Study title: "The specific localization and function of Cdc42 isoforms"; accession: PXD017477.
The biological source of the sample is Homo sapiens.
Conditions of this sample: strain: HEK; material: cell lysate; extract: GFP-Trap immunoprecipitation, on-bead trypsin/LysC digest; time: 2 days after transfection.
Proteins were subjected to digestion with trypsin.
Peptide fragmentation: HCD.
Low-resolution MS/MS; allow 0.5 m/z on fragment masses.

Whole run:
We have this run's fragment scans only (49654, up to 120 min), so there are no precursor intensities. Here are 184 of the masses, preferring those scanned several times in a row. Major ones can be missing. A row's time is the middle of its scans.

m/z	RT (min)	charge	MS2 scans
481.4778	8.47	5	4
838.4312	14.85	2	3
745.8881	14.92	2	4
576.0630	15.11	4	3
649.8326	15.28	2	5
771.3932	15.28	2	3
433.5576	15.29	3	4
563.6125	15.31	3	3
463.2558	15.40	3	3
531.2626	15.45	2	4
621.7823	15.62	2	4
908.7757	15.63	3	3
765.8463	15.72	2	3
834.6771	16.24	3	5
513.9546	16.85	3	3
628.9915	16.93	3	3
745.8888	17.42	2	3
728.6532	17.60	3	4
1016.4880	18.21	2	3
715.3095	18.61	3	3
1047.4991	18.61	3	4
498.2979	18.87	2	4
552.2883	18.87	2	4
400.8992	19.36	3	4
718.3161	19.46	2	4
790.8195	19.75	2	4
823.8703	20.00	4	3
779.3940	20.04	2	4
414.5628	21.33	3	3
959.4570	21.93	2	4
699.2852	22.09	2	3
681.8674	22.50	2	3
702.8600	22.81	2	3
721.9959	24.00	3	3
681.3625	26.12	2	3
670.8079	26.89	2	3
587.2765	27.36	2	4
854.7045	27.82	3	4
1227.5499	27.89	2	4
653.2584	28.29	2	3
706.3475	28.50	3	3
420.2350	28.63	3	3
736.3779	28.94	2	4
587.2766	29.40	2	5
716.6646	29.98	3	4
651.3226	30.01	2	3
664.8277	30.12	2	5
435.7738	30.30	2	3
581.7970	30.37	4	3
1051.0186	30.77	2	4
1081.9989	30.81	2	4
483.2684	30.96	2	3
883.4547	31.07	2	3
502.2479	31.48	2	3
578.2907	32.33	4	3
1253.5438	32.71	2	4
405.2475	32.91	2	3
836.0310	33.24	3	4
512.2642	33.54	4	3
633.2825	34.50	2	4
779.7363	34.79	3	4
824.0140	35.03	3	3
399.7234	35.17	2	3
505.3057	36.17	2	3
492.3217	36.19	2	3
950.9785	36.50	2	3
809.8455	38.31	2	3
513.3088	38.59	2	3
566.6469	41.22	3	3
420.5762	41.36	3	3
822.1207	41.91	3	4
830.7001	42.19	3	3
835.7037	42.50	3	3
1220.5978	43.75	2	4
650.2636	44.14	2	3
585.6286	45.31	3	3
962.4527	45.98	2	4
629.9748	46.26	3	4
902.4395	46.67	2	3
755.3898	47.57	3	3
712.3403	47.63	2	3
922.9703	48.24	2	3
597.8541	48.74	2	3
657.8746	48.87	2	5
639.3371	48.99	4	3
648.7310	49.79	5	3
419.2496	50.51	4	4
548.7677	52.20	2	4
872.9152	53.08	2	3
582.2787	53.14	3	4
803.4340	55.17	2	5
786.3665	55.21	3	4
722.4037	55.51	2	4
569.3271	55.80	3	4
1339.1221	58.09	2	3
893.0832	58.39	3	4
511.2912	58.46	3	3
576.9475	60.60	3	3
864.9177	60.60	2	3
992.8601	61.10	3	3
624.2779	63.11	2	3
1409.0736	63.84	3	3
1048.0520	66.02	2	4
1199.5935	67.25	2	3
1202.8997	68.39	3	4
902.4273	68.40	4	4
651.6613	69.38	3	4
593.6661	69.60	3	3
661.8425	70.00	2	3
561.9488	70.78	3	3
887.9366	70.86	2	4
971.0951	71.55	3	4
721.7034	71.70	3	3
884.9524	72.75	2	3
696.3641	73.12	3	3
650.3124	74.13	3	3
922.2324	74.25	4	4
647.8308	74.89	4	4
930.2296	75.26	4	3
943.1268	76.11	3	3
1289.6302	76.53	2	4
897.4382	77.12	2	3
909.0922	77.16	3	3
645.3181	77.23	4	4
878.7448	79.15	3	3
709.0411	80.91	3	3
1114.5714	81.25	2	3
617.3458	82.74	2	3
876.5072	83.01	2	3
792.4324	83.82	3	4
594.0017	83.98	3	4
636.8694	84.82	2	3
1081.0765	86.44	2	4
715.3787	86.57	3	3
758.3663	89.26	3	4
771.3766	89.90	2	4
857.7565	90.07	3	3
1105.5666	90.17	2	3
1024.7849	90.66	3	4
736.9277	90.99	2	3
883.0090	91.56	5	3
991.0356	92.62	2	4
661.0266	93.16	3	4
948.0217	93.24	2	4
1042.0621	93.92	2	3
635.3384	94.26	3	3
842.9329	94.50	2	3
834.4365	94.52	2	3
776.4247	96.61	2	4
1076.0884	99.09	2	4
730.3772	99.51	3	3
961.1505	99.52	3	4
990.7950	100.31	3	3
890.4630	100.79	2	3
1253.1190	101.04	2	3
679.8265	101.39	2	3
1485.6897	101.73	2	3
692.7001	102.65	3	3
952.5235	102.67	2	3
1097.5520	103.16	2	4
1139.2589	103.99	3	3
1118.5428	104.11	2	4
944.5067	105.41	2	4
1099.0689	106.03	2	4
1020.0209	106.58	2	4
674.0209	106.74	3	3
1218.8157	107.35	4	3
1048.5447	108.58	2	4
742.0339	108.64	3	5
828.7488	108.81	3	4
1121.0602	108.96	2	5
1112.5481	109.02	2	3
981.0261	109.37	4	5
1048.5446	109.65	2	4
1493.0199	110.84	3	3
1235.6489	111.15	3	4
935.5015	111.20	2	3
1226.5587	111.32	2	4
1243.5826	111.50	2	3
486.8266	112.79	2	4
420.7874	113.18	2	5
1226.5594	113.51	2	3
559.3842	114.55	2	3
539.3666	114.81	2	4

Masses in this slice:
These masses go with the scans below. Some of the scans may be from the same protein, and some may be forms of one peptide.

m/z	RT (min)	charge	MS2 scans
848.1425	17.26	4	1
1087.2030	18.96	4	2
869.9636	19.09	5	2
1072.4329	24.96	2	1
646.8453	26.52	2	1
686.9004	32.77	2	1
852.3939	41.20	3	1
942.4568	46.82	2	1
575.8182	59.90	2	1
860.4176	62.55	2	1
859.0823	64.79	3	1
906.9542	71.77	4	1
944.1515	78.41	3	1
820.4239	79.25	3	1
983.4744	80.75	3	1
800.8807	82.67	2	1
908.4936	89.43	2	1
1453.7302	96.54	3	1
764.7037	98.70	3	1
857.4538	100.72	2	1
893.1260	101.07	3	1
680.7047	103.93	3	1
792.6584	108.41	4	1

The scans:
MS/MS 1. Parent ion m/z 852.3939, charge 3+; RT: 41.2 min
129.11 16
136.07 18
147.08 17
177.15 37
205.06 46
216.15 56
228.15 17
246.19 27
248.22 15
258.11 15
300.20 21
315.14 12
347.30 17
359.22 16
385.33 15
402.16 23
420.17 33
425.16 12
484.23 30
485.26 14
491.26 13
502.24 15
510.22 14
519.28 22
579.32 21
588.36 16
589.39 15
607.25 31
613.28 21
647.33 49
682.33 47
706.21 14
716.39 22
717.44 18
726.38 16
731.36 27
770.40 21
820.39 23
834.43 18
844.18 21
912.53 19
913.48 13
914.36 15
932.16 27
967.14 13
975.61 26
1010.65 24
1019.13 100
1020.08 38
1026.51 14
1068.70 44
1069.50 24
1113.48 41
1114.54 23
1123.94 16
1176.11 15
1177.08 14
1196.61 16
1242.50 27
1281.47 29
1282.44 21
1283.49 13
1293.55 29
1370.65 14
Assignments: 147.08 [y1], 248.22 [y2], 484.23 [y4], 613.28 [y5], 726.38 [y6], 912.53 [y8], 1026.51 [y9], 1113.48 [y10], 1242.50 [y11], 1370.65 [y12], 932.16 [y16^2], 975.61 [y17^2], 1019.13 [y18^2], 1068.70 [y19^2], 1176.11 [y21^2], 205.06 [b2], 420.17 [b4], 519.28 [b5], 129.11 [y1-H2O], 402.16 [b4-H2O], 502.24 [b5-NH3], 177.15 [a2], 347.30 [y3 or b7^2], 136.07 [imm(Y)], 485.26 [y4 isotope], 913.48 [y8 isotope], 1114.54 [y10 isotope]
Peptide: TCSQVSSYSLEQESNGEIEHVTK
Probability correct: 0.90
Source protein: Condensin-2 complex subunit D3 (NCAPD3, P42695)

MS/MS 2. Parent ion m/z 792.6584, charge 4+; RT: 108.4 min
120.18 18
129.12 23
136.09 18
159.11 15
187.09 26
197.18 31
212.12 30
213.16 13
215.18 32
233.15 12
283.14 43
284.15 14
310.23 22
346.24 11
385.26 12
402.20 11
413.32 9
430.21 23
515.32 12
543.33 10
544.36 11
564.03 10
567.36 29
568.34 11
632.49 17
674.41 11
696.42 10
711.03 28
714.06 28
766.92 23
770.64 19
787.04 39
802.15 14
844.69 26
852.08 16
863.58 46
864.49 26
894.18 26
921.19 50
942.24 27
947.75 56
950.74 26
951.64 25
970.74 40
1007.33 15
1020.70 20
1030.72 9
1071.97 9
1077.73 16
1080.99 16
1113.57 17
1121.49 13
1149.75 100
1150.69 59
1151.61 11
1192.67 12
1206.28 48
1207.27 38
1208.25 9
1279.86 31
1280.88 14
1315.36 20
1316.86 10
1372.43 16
Assignments: 564.03 [y9^2], 632.49 [y10^2], 714.06 [y11^2], 770.64 [y12^2], 863.58 [y13^2], 921.19 [y14^2], 970.74 [y15^2], 1077.73 [y17^2], 1121.49 [y18^2], 1149.75 [y19^2], 766.92 [y19^3], 1206.28 [y20^2], 1279.86 [y21^2], 1315.36 [y22^2], 1372.43 [y23^2], 947.75 [y24^3], 215.18 [b2], 197.18 [b2-H2O], 310.23 [b3-H2O], 187.09 [a2], 120.18 [imm(F)], 136.09 [imm(Y)], 159.11 [imm(W)]
Peptide: ITIPNAFLGSDVVDWLYHHVEGFPERR
Probability correct: 0.99
Source protein: Segment polarity protein dishevelled homolog DVL-2 (DVL2, O14641)

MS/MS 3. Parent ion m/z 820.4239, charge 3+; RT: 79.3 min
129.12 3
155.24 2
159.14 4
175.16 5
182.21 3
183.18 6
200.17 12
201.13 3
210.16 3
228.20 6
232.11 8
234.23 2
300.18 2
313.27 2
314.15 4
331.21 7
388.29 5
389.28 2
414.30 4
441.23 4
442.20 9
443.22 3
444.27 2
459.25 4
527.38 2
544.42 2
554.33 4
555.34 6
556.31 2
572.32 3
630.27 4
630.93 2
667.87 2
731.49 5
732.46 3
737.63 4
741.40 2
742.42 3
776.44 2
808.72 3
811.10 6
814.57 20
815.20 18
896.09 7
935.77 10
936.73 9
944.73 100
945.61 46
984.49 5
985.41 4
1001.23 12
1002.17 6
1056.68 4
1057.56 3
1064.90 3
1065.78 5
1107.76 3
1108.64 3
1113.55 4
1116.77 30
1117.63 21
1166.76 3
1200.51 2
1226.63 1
Assignments: 175.16 [y1], 388.29 [y3], 737.63 [y13^2], 811.10 [y14^2], 896.09 [y16^2], 944.73 [y17^2], 1001.23 [y18^2], 1116.77 [y20^2], 228.20 [b2], 459.25 [b4], 572.32 [b5], 935.77 [y17-H2O^2], 210.16 [b2-H2O], 441.23 [b4-H2O], 442.20 [b4-NH3], 554.33 [b5-H2O], 555.34 [b5-NH3], 200.17 [a2], 814.57 [prec-H2O^3], 389.28 [y3 isotope], 443.22 [b4-NH3 isotope], 556.31 [b5-NH3 isotope]
Peptide: QVCQLPGLFSYAQHIASIDGRR
Probability correct: 0.85
Lower-ranked matches: anything else [0.15]
Source protein: Mitochondrial carrier homolog 2 (MTCH2, Q9Y6C9)

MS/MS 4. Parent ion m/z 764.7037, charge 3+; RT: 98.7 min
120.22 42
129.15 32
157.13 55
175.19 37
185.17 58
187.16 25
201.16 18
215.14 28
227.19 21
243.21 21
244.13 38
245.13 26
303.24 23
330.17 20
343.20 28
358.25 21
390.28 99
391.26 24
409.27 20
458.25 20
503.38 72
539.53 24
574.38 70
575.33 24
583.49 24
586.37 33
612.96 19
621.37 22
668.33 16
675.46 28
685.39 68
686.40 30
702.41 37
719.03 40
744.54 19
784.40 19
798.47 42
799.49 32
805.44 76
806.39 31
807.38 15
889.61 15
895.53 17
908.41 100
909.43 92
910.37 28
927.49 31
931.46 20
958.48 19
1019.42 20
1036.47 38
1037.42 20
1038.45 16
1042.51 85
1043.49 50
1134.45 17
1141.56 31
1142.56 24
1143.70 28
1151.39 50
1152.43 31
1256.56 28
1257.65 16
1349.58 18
Assignments: 175.19 [y1], 303.24 [y2], 390.28 [y3], 503.38 [y4], 574.38 [y5], 702.41 [y6], 805.44 [y7], 908.41 [y8], 1036.47 [y9], 1151.39 [y10], 343.20 [b3], 458.25 [b4], 586.37 [b5], 685.39 [b6], 798.47 [b7], 927.49 [b8], 1042.51 [b9], 1141.56 [b10], 1256.56 [b11], 744.54 [b13^2], 895.53 [b16^2], 157.13 [y1-H2O], 1019.42 [y9-NH3], 1134.45 [y10-NH3], 668.33 [b6-NH3], 391.26 [y3 isotope], 575.33 [y5 isotope], 686.40 [b6 isotope], 806.39 [y7 isotope], 1037.42 [y9 isotope], 1043.49 [b9 isotope], 1142.56 [b10 isotope], 1152.43 [y10 isotope], 1257.65 [b11 isotope]
Peptide: KTLDQVLEDVDQCCQALSQR
Probability correct: 0.90
Source protein: Metaxin-2 (MTX2, O75431)

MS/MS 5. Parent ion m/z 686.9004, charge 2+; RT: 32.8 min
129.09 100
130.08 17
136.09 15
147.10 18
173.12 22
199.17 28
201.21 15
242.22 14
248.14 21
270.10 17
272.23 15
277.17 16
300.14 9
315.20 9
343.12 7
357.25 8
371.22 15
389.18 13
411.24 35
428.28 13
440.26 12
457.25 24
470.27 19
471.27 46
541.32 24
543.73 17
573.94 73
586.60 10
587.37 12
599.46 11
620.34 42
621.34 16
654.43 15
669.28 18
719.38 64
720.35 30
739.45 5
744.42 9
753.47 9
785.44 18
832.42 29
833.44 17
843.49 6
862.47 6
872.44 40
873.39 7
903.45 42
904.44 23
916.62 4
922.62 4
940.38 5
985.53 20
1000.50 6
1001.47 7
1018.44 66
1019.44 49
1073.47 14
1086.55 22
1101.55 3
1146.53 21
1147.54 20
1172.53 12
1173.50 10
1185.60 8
Assignments: 272.23 [y2], 457.25 [y4], 620.34 [y5], 719.38 [y6], 832.42 [y7], 903.45 [y8], 1018.44 [y9], 1146.53 [y10], 573.94 [y10^2], 470.27 [b4], 541.32 [b5], 654.43 [b6], 753.47 [b7], 916.62 [b8], 1101.55 [b10], 440.26 [y4-NH3], 1000.50 [y9-H2O], 1001.47 [y9-NH3], 199.17 [a2], 136.09 [imm(Y)], 621.34 [y5 isotope], 720.35 [y6 isotope], 833.44 [y7 isotope], 904.44 [y8 isotope], 1019.44 [y9 isotope]
Peptide: LLKDAIVYGQPR
Probability correct: 0.99
Source protein: Serine palmitoyltransferase 2 (SPTLC2, O15270)

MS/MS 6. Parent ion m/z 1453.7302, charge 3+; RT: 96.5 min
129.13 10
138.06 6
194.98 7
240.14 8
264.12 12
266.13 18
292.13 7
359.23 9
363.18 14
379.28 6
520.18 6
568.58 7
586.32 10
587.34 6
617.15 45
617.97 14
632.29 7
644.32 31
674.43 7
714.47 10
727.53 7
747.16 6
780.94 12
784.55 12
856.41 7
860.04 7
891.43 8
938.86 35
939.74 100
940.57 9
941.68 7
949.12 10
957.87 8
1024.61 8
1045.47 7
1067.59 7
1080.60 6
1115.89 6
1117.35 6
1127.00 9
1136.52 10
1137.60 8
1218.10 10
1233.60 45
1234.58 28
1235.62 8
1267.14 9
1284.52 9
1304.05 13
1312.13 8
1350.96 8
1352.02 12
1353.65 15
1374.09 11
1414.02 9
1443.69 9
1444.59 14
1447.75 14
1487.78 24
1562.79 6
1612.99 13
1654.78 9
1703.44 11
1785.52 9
Assignments: 359.23 [y3], 784.55 [y7], 520.18 [y10^2], 1136.52 [y11], 1233.60 [y12], 617.15 [y12^2], 1443.69 [y14], 938.86 [y19^2], 1218.10 [y24^2], 939.74 [y27^3], 292.13 [b2], 363.18 [b3], 1374.09 [b24^2], 264.12 [a2], 1447.75 [prec-H2O^3], 1234.58 [y12 isotope]
Peptide: QYATLDVYNPFETREPPPAYEPPAPAPLPPPSAPSLQPSR selected as M+1
Probability correct: 0.65
Lower-ranked matches: QYATLDVYNPFETREPPPAYEPPAPAPLPPPSAPSLQ[+0.9840]PSR [0.05]; anything else [0.30]
Source protein: Secretory carrier-associated membrane protein 3 (SCAMP3, O14828), if the peptide is right

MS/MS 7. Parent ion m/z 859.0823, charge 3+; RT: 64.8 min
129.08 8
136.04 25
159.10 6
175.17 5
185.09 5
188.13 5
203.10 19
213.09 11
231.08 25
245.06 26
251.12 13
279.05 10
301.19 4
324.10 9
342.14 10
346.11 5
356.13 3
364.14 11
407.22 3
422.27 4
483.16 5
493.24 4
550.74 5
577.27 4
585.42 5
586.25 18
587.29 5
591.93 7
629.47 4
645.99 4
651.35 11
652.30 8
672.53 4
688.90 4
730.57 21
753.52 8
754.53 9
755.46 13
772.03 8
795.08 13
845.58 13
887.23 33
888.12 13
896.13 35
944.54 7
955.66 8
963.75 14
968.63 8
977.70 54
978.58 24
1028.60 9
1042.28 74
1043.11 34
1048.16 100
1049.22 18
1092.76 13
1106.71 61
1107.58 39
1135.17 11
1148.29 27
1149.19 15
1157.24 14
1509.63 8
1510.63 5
Assignments: 364.14 [y3], 493.24 [y4], 407.22 [b3], 944.54 [b8], 550.74 [b9^2], 730.57 [b12^2], 795.08 [b13^2], 845.58 [b14^2], 896.13 [b15^2], 977.70 [b16^2], 1042.28 [b17^2], 1106.71 [b18^2], 1157.24 [b19^2], 772.03 [b19^3], 245.06 [y2-H2O], 346.11 [y3-H2O], 585.42 [b5-H2O], 586.25 [b5-NH3], 887.23 [b15-H2O^2], 968.63 [b16-H2O^2], 1148.29 [b19-H2O^2], 136.04 [imm(Y)], 587.29 [b5-NH3 isotope]
Peptide: HRLVPLLDRPFDETTYEETED
Probability correct: 0.98
Source protein: Serine palmitoyltransferase 2 (SPTLC2, O15270)

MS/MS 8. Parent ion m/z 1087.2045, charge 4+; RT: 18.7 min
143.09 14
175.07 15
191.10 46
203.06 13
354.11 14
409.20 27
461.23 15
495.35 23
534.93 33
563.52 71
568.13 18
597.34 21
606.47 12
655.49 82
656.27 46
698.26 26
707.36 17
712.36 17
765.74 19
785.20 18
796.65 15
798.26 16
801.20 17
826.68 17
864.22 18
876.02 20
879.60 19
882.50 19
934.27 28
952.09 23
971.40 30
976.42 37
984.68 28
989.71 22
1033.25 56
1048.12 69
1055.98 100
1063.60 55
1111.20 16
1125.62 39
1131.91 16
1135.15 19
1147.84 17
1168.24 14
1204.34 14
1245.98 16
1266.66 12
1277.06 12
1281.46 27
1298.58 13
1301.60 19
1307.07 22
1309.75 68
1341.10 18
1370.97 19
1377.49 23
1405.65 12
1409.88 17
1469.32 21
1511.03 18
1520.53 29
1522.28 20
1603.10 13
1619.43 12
Assignments: 175.07 [y1], 409.20 [y3], 707.36 [y6], 971.40 [y8], 534.93 [y9^2], 1125.62 [y10], 563.52 [y10^2], 1309.75 [y12], 655.49 [y12^2], 712.36 [y13^2], 1111.20 [y21^2], 984.68 [y28^3], 1266.66 [b11], 698.26 [b12^2], 1063.60 [b19^2], 1131.91 [b20^2], 1405.65 [y13-H2O], 1377.49 [b12-H2O], 1409.88 [b26-H2O^2], 191.10 [a2]
Peptide: SMSDPDQDFDKEPDSDSTKHSTPSNSSNPSGPPS[+79.9663]PNSPHR
Probability correct: 0.80
Lower-ranked matches: anything else [0.20]
Source protein: Serine/threonine-protein kinase MRCK beta (CDC42BPB, Q9Y5S2), if the peptide is right

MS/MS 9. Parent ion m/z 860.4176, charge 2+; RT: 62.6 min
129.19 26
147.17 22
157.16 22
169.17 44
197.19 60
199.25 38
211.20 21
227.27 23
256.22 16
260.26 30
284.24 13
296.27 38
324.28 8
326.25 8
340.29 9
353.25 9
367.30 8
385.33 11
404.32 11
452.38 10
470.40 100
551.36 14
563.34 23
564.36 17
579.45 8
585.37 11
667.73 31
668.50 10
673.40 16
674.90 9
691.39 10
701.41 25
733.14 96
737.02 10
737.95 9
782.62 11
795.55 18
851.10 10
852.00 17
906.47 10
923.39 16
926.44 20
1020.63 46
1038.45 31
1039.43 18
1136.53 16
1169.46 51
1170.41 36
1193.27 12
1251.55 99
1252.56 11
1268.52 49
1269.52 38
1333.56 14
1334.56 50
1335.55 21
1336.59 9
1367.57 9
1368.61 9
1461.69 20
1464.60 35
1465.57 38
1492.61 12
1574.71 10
Assignments: 147.17 [y1], 404.32 [y3], 691.39 [y6], 923.39 [y8], 1038.45 [y9], 1169.46 [y10], 585.37 [y10^2], 1268.52 [y11], 1367.57 [y12], 1464.60 [y13], 733.14 [y13^2], 782.62 [y14^2], 157.16 [b2], 256.22 [b3], 353.25 [b4], 452.38 [b5], 551.36 [b6], 673.40 [y6-H2O], 906.47 [y8-NH3], 1251.55 [y11-NH3], 129.19 [a2 or y1-H2O], 1039.43 [y9 isotope], 1170.41 [y10 isotope], 1252.56 [y11-NH3 isotope], 1269.52 [y11 isotope], 1368.61 [y12 isotope], 1465.57 [y13 isotope]
Peptide: GVVPVVMDCESTVQEK
Probability correct: 0.90
Source protein: Condensin-2 complex subunit D3 (NCAPD3, P42695)

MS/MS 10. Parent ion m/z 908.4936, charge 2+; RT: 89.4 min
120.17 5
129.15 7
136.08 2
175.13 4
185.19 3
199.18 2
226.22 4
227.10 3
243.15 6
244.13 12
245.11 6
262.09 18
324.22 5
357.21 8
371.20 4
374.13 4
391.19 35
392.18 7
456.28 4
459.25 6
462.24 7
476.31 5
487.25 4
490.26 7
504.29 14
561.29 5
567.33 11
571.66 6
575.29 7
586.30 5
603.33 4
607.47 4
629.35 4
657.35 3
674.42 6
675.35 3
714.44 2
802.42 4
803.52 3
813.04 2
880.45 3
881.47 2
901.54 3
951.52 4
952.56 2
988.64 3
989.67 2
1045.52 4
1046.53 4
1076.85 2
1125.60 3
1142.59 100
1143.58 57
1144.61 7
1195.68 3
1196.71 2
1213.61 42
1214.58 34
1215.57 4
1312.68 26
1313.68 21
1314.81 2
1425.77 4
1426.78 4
Assignments: 175.13 [y1], 802.42 [y7], 901.54 [y8], 988.64 [y9], 1045.52 [y10], 1213.61 [y12], 607.47 [y12^2], 1312.68 [y13], 1425.77 [y14], 262.09 [b2], 391.19 [b3], 504.29 [b4], 603.33 [b5], 1195.68 [y12-H2O], 244.13 [b2-H2O], 374.13 [b3-NH3], 487.25 [b4-NH3], 586.30 [b5-NH3], 476.31 [a4], 575.29 [a5], 1142.59 [y11 or b11], 392.18 [b3 isotope], 989.67 [y9 isotope], 1214.58 [y12 isotope], 1313.68 [y13 isotope], 1426.78 [y14 isotope]
Peptide: FNEIVAPGSVQCLAVLR
Probability correct: 0.90
Source protein: Serine/threonine-protein kinase MRCK beta (CDC42BPB, Q9Y5S2)

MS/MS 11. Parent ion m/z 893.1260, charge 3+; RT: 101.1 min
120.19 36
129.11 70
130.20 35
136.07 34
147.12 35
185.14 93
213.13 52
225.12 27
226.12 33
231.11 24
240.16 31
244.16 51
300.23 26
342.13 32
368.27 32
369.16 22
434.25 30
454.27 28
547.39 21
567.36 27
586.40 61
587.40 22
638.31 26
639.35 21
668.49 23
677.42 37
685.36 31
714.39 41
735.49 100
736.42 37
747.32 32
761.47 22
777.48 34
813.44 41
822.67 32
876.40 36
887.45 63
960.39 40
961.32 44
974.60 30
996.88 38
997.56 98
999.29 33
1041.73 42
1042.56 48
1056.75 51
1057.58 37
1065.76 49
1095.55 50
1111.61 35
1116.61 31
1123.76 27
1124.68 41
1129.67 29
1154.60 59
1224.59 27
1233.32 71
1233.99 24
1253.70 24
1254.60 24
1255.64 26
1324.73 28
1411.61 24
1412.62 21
Assignments: 147.12 [y1], 434.25 [y4], 547.39 [y5], 747.32 [y7], 876.40 [y8], 1124.68 [y10], 1253.70 [y11], 1324.73 [y12], 1411.61 [y13], 996.88 [y18^2], 1065.76 [y19^2], 1233.32 [y22^2], 822.67 [y22^3], 213.13 [b2], 300.23 [b3], 685.36 [b6], 1129.67 [b10], 677.42 [b12^2], 777.48 [b14^2], 129.11 [y1-H2O], 1111.61 [b10-H2O], 668.49 [b12-H2O^2], 185.14 [a2], 1224.59 [y22-NH3^2 or y22-H2O^2], 887.45 [prec-H2O^3], 120.19 [imm(F)], 1412.62 [y13 isotope]
Peptide: VLSFTHPISFHSAETFESLLACLK
Probability correct: 0.90
Source protein: Sister chromatid cohesion protein PDS5 homolog B (PDS5B, Q9NTI5)

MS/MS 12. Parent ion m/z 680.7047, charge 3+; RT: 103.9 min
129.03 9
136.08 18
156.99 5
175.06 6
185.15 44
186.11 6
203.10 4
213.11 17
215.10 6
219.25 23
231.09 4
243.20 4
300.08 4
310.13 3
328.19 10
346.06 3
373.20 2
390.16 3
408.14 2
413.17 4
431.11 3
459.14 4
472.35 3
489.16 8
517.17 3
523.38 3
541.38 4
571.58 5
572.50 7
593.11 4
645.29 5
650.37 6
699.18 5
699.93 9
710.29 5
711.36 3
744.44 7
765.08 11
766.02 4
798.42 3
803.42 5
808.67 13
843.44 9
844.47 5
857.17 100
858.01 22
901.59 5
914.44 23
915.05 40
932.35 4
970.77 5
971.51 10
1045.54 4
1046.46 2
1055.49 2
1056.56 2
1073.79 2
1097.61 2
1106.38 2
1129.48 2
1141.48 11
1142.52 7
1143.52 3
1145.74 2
Assignments: 175.06 [y1], 541.38 [y4], 472.35 [y8^2], 765.08 [y13^2], 808.67 [y14^2], 857.17 [y15^2], 914.44 [y16^2], 971.51 [y17^2], 213.11 [b2], 328.19 [b3], 1097.61 [b10], 523.38 [y4-H2O], 310.13 [b3-H2O], 185.15 [a2], 300.08 [a3]
Peptide: VLDPSMVILEVACEPIRR
Probability correct: 0.90
Source protein: Anaphase-promoting complex subunit 2 (ANAPC2, Q9UJX6)

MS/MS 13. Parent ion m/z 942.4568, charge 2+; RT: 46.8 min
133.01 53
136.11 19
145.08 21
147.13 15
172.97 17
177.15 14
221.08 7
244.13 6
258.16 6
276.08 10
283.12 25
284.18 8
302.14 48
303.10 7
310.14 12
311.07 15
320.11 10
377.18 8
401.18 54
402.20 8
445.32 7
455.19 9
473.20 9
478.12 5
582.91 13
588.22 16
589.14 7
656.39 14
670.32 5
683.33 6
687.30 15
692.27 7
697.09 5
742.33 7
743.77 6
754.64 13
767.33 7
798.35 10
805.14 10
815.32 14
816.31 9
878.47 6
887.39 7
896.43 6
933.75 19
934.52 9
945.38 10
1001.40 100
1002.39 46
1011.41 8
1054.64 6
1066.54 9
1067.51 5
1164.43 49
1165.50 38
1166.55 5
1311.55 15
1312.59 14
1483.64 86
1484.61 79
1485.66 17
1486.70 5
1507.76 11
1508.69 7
Assignments: 147.13 [y1], 445.32 [y4], 767.33 [y7], 1066.54 [y10], 1507.76 [y14], 754.64 [y14^2], 805.14 [y15^2], 878.47 [y16^2], 276.08 [b2], 377.18 [b3], 244.13 [y2-NH3], 697.09 [y13-H2O^2], 258.16 [b2-H2O], 687.30 [b6-H2O], 933.75 [prec-H2O^2], 1067.51 [y10 isotope]
Peptide: QFTPCQLLADHANSPNK
Probability correct: 0.90
Source protein: Trifunctional enzyme subunit alpha, mitochondrial (HADHA, P40939)

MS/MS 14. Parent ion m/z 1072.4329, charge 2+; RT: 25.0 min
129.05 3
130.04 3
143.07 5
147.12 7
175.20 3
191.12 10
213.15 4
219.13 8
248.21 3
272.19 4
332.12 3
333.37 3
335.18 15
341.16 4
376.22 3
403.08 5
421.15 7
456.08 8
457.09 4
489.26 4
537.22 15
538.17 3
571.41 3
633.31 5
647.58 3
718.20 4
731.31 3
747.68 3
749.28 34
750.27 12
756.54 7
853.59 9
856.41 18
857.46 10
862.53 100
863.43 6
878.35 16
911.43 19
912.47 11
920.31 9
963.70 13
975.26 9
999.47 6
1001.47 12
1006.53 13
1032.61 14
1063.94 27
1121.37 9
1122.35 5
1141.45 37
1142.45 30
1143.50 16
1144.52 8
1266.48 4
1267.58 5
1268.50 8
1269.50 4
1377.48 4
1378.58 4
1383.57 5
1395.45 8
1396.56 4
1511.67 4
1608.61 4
Assignments: 147.12 [y1], 248.21 [y2], 335.18 [y3], 537.22 [y5], 749.28 [y7], 878.35 [y8], 1006.53 [y9], 1268.50 [y11], 1383.57 [y12], 1511.67 [y13], 756.54 [y13^2], 862.53 [y15^2], 920.31 [y16^2], 963.70 [y17^2], 219.13 [b2], 421.15 [b4], 633.31 [b6], 1266.48 [b11], 1395.45 [b12], 999.47 [b18^2], 129.05 [y1-H2O], 731.31 [y7-H2O], 1608.61 [y14-H2O], 853.59 [y15-H2O^2], 403.08 [b4-H2O], 1377.48 [b12-H2O], 191.12 [a2], 1121.37 [y10 or b10-NH3], 538.17 [y5 isotope], 750.27 [y7 isotope], 1269.50 [y11 isotope], 1396.56 [b12 isotope]
Peptide: SMSDPDQDFDKEPDSDSTK
Probability correct: 0.99
Source protein: Serine/threonine-protein kinase MRCK beta (CDC42BPB, Q9Y5S2)

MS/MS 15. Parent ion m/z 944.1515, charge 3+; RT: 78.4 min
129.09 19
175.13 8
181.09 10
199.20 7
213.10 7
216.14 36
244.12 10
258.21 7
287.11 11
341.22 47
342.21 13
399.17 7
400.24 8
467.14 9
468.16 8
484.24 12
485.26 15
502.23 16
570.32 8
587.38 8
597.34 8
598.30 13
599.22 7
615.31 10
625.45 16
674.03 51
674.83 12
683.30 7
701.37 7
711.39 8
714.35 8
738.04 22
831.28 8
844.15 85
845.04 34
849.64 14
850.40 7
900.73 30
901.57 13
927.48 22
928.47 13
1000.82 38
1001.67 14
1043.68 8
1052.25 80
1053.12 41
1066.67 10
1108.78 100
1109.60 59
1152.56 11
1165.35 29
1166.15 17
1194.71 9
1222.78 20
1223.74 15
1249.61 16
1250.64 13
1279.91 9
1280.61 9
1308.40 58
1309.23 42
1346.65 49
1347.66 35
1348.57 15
Assignments: 175.13 [y1], 927.48 [y7], 1152.56 [y9], 1249.61 [y10], 625.45 [y10^2], 1346.65 [y11], 674.03 [y11^2], 738.04 [y12^2], 844.15 [y14^2], 900.73 [y15^2], 1052.25 [y18^2], 1108.78 [y19^2], 1165.35 [y20^2], 1222.78 [y21^2], 1279.91 [y22^2], 1308.40 [y23^2], 216.14 [b2], 502.23 [b5], 615.31 [b6], 831.28 [b8], 199.20 [b2-NH3], 484.24 [b5-H2O], 485.26 [b5-NH3], 597.34 [b6-H2O], 598.30 [b6-NH3], 711.39 [b7-NH3], 1000.82 [y17^2 or b19^2], 928.47 [y7 isotope], 1250.64 [y10 isotope], 1347.66 [y11 isotope]
Peptide: SQGNDILCLSLPDKPPPQPQQWNVR
Probability correct: 0.90
Source protein: Condensin-2 complex subunit D3 (NCAPD3, P42695)

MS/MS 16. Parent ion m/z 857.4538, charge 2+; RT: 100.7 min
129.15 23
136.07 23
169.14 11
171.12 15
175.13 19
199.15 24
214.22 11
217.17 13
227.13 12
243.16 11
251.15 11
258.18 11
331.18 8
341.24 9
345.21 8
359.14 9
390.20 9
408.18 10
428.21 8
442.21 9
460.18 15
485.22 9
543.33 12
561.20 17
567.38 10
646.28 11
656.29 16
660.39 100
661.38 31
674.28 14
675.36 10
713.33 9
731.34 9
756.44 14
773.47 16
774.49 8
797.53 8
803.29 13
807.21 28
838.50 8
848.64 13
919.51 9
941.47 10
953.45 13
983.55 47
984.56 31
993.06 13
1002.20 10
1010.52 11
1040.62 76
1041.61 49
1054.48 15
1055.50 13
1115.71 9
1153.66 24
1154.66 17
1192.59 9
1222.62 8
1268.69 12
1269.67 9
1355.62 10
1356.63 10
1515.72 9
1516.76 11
Assignments: 175.13 [y1], 660.39 [y5], 773.47 [y6], 983.55 [y8], 1040.62 [y9], 1153.66 [y10], 1268.69 [y11], 1355.62 [y12], 1515.72 [y14], 807.21 [y15^2], 199.15 [b2], 359.14 [b4], 561.20 [b6], 674.28 [b7], 731.34 [b8], 941.47 [b10], 1054.48 [b11], 756.44 [y6-NH3], 428.21 [b5-H2O], 656.29 [b7-H2O], 713.33 [b8-H2O], 171.12 [a2], 331.18 [a4], 646.28 [a7], 848.64 [prec-H2O^2], 661.38 [y5 isotope], 774.49 [y6 isotope], 984.56 [y8 isotope], 1041.61 [y9 isotope], 1055.50 [b11 isotope], 1154.66 [y10 isotope], 1269.67 [y11 isotope], 1356.63 [y12 isotope], 1516.76 [y14 isotope]
Peptide: TPGCSDLGPLIPQFLR
Probability correct: 0.90
Source protein: Integrator complex assembly factor BRAT1 (BRAT1, Q6PJG6)

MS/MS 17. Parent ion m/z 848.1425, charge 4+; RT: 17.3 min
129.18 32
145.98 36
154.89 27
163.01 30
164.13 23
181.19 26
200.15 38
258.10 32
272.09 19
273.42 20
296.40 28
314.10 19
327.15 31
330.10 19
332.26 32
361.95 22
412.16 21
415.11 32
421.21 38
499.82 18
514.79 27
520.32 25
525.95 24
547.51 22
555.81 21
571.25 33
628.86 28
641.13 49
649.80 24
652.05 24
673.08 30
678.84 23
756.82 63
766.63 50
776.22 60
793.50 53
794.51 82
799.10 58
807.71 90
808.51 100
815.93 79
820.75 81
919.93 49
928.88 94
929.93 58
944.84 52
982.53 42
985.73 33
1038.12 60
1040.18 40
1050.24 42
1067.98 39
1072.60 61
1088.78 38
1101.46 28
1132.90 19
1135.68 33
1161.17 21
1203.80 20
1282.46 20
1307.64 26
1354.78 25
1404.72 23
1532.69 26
Assignments: 412.16 [y3], 314.10 [y5^2], 421.21 [y7^2], 985.73 [y9], 1072.60 [y10], 1532.69 [y14], 1203.80 [y22^2], 258.10 [b2], 982.53 [b9], 555.81 [b10^2], 649.80 [b12^2], 928.88 [b17^2], 652.05 [b18^3], 129.18 [a1 or y1-H2O]
Peptide: RTNSDSALHQSTMTPTQPESFSSGSQDVHQK selected as M+1
Probability correct: 0.90
Source protein: CREB-regulated transcription coactivator 1 (CRTC1, Q6UUV9)

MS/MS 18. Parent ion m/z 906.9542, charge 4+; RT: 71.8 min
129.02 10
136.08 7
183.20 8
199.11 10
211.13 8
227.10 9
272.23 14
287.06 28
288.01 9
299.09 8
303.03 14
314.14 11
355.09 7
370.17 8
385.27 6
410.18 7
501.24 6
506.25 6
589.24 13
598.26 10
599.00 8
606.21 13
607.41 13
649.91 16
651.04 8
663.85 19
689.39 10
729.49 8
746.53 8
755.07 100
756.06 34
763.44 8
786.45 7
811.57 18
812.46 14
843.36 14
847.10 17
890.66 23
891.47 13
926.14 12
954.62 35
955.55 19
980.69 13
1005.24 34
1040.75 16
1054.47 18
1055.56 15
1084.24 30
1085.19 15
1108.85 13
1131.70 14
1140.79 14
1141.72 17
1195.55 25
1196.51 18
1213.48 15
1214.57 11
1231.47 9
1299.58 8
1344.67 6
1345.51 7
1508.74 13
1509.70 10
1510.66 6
Assignments: 272.23 [y2], 385.27 [y3], 746.53 [y6], 843.36 [y7], 506.25 [y9^2], 1195.55 [y11], 598.26 [y11^2], 649.91 [y12^2], 1508.74 [y14], 755.07 [y14^2], 811.57 [y15^2], 847.10 [y16^2], 890.66 [y17^2], 926.14 [y18^2], 954.62 [y19^2], 1005.24 [y20^2], 1040.75 [y21^2], 1084.24 [y22^2], 1140.79 [y23^2], 606.21 [b6], 1231.47 [b13], 1344.67 [b14], 589.24 [b6-NH3], 786.45 [b8-H2O], 1213.48 [b13-H2O], 729.49 [b15^2 or y6-NH3], 1131.70 [y23-H2O^2 or y35^3], 1196.51 [y11 isotope], 1214.57 [b13-H2O isotope]
Peptide: TMSDGNPTPTGATIISATGASALPLCPSPAPHSHLPR selected as M+1
Probability correct: 0.90
Source protein: Mitogen-activated protein kinase kinase kinase 21 (MAP3K21, Q5TCX8)

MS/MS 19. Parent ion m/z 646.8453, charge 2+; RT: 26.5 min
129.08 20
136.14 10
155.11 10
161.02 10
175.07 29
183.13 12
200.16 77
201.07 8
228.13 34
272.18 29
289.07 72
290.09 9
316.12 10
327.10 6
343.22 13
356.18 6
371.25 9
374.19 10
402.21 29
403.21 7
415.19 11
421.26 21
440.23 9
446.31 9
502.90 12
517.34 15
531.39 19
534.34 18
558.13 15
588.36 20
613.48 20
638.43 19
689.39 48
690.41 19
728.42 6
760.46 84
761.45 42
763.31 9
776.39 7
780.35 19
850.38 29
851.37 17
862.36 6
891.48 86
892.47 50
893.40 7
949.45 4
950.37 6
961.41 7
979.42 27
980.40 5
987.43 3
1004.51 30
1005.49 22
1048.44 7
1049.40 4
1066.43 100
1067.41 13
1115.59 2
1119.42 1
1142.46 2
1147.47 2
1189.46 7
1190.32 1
Assignments: 175.07 [y1], 517.34 [y4], 588.36 [y5], 689.39 [y6], 760.46 [y7], 891.48 [y8], 446.31 [y8^2], 1004.51 [y9], 502.90 [y9^2], 161.02 [b2], 289.07 [b3], 402.21 [b4], 776.39 [b8], 987.43 [y9-NH3], 1115.59 [y10-NH3], 272.18 [b3-NH3], 374.19 [a4], 403.21 [b4 isotope], 690.41 [y6 isotope], 761.45 [y7 isotope], 892.47 [y8 isotope], 1005.49 [y9 isotope]
Peptide: GCQLMATATLKR
Probability correct: 0.90
Source protein: Serine/threonine-protein kinase MRCK beta (CDC42BPB, Q9Y5S2)

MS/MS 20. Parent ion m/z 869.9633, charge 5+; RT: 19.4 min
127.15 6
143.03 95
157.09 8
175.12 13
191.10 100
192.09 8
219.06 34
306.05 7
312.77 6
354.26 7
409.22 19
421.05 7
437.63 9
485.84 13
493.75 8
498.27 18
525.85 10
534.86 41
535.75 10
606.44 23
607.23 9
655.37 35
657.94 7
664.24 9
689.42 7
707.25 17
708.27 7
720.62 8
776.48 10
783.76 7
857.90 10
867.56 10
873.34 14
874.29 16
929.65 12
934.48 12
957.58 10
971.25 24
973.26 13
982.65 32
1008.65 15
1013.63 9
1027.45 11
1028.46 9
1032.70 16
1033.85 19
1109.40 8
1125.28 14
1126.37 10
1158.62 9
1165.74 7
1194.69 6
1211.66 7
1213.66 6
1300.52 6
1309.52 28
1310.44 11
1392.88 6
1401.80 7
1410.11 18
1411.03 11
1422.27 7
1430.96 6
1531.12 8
Assignments: 175.12 [y1], 409.22 [y3], 707.25 [y6], 354.26 [y6^2], 874.29 [y7], 971.25 [y8], 534.86 [y9^2], 1309.52 [y12], 655.37 [y12^2], 219.06 [b2], 306.05 [b3], 421.05 [b4], 157.09 [y1-H2O], 873.34 [y8-H3PO4], 485.84 [y9-H3PO4^2], 1027.45 [y10-H3PO4], 1211.66 [y12-H3PO4], 606.44 [y12-H3PO4^2], 191.10 [a2], 437.63 [y7^2 or y8-H3PO4^2], 1033.85 [y20-NH3^2 or y20-H2O^2], 708.27 [y6 isotope], 1310.44 [y12 isotope]
Peptide: SMSDPDQDFDKEPDSDSTKHSTPSNSSNPSGPPS[+79.9663]PNSPHR
Probability correct: 0.80
Lower-ranked matches: SMSDPDQDFDKEPDSDSTKHSTPSNSSNPSGPPSPNS[+79.9663]PHR [0.05]
Source protein: Serine/threonine-protein kinase MRCK beta (CDC42BPB, Q9Y5S2)

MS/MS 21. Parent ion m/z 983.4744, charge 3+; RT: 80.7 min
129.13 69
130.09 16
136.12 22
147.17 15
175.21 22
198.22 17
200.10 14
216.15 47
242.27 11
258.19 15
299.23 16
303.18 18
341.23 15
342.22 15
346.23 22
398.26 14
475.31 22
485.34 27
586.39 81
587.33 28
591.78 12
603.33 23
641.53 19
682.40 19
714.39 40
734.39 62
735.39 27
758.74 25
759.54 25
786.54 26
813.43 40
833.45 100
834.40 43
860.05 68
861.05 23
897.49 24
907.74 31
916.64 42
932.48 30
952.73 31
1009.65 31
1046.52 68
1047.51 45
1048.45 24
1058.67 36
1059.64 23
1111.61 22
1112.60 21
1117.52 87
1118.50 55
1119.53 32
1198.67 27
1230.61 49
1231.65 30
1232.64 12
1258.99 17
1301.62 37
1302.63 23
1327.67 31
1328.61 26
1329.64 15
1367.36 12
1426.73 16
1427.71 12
Assignments: 147.17 [y1], 346.23 [y3], 475.31 [y4], 603.33 [y5], 734.39 [y6], 833.45 [y7], 932.48 [y8], 1046.52 [y9], 1117.52 [y10], 1230.61 [y11], 1301.62 [y12], 1367.36 [y24^2], 216.15 [b2], 897.49 [b8], 758.74 [b13^2], 860.05 [b15^2], 916.64 [b16^2], 1058.67 [b19^2], 129.13 [y1-H2O], 258.19 [y2-NH3], 735.39 [y6 isotope], 834.40 [y7 isotope], 1047.51 [y9 isotope], 1118.50 [y10 isotope], 1231.65 [y11 isotope], 1302.63 [y12 isotope]
Peptide: SKPDKDLLMEEDDMALANVVMQEAQK
Probability correct: 0.99
Source protein: Condensin-2 complex subunit D3 (NCAPD3, P42695)

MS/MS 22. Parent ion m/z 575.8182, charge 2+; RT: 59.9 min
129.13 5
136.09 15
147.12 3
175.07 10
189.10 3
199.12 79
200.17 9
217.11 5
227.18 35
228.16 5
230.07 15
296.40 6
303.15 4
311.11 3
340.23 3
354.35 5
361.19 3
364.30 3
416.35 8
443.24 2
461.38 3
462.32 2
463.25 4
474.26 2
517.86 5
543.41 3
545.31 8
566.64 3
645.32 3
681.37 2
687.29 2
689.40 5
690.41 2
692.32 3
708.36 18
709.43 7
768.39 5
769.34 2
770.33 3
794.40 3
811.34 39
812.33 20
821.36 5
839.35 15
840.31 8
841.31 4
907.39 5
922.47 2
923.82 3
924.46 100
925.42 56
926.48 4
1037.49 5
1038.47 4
Assignments: 175.07 [y1], 303.15 [y2], 416.35 [y3], 545.31 [y4], 708.36 [y5], 811.34 [y6], 924.46 [y7], 1037.49 [y8], 227.18 [b2], 340.23 [b3], 443.24 [b4], 794.40 [y6-NH3], 907.39 [y7-NH3], 199.12 [a2], 136.09 [imm(Y)], 709.43 [y5 isotope], 812.33 [y6 isotope], 925.42 [y7 isotope], 1038.47 [y8 isotope]
Peptide: LILCYEIQR
Probability correct: 0.90
Source protein: Serine/threonine-protein kinase MRCK beta (CDC42BPB, Q9Y5S2)

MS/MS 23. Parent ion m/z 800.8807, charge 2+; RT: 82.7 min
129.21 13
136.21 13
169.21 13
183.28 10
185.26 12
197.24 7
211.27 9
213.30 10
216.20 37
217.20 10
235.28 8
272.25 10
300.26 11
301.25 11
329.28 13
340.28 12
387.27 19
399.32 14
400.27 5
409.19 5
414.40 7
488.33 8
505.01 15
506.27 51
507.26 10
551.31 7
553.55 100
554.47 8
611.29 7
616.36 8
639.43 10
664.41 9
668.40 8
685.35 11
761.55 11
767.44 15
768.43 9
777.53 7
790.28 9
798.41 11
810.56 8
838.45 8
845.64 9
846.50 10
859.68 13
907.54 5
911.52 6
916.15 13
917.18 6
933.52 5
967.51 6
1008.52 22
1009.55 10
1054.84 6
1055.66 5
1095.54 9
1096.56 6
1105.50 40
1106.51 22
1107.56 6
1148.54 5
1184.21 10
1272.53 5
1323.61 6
Assignments: 235.28 [y2], 506.27 [y5], 933.52 [y9], 1272.53 [y12], 216.20 [b2], 329.28 [b3], 668.40 [b6], 838.45 [b8], 967.51 [b9], 1095.54 [b10], 488.33 [y5-H2O], 616.36 [y6-H2O], 810.56 [a8], 507.26 [y5 isotope], 1096.56 [b10 isotope]
Peptide: SQLPLEGLEQPACDT
Probability correct: 0.90
Source protein: Serine/threonine-protein kinase MRCK beta (CDC42BPB, Q9Y5S2)

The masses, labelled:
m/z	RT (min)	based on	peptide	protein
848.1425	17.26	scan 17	RTNSDSALHQSTMTPTQPESFSSGSQDVHQK selected as M+1	CRTC1
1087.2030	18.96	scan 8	SMSDPDQDFDKEPDSDSTKHSTPSNSSNPSGPPS[+79.9663]PNSPHR (uncertain)	CDC42BPB, if the peptide is right
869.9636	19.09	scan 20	SMSDPDQDFDKEPDSDSTKHSTPSNSSNPSGPPS[+79.9663]PNSPHR (site uncertain)	CDC42BPB
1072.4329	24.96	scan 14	SMSDPDQDFDKEPDSDSTK	CDC42BPB
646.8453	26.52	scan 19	GCQLMATATLKR	CDC42BPB
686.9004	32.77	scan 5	LLKDAIVYGQPR	SPTLC2
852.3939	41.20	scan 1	TCSQVSSYSLEQESNGEIEHVTK	NCAPD3
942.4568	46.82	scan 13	QFTPCQLLADHANSPNK	HADHA
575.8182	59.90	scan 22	LILCYEIQR	CDC42BPB
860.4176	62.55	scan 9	GVVPVVMDCESTVQEK	NCAPD3
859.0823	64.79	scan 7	HRLVPLLDRPFDETTYEETED	SPTLC2
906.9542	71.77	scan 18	TMSDGNPTPTGATIISATGASALPLCPSPAPHSHLPR selected as M+1	MAP3K21
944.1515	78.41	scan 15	SQGNDILCLSLPDKPPPQPQQWNVR	NCAPD3
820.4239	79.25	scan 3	QVCQLPGLFSYAQHIASIDGRR	MTCH2
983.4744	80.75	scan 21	SKPDKDLLMEEDDMALANVVMQEAQK	NCAPD3
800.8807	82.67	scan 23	SQLPLEGLEQPACDT	CDC42BPB
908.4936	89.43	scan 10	FNEIVAPGSVQCLAVLR	CDC42BPB
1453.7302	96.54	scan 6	QYATLDVYNPFETREPPPAYEPPAPAPLPPPSAPSLQPSR selected as M+1 (uncertain)	SCAMP3, if the peptide is right
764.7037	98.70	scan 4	KTLDQVLEDVDQCCQALSQR	MTX2
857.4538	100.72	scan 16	TPGCSDLGPLIPQFLR	BRAT1
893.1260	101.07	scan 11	VLSFTHPISFHSAETFESLLACLK	PDS5B
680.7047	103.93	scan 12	VLDPSMVILEVACEPIRR	ANAPC2
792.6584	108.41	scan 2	ITIPNAFLGSDVVDWLYHHVEGFPERR	DVL2

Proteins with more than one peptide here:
- Scans 1, 9, 15 and 21: 4 peptides of Condensin-2 complex subunit D3 (NCAPD3, P42695). These scans cover residues 623-638, 1161-1186, 1388-1410 and 1449-1473 of its 1498 residues.
- Scans 5 and 7: 2 peptides of Serine palmitoyltransferase 2 (SPTLC2, O15270). These scans cover residues 291-302 and 542-562 of its 562 residues.
- Scans 10, 14, 19, 20, 22 and 23: 6 peptides of Serine/threonine-protein kinase MRCK beta (CDC42BPB, Q9Y5S2). These scans cover residues 1327-1338, 1351-1359, 1367-1383 and 1657-1711 of its 1711 residues. Scan 8 may belong here too.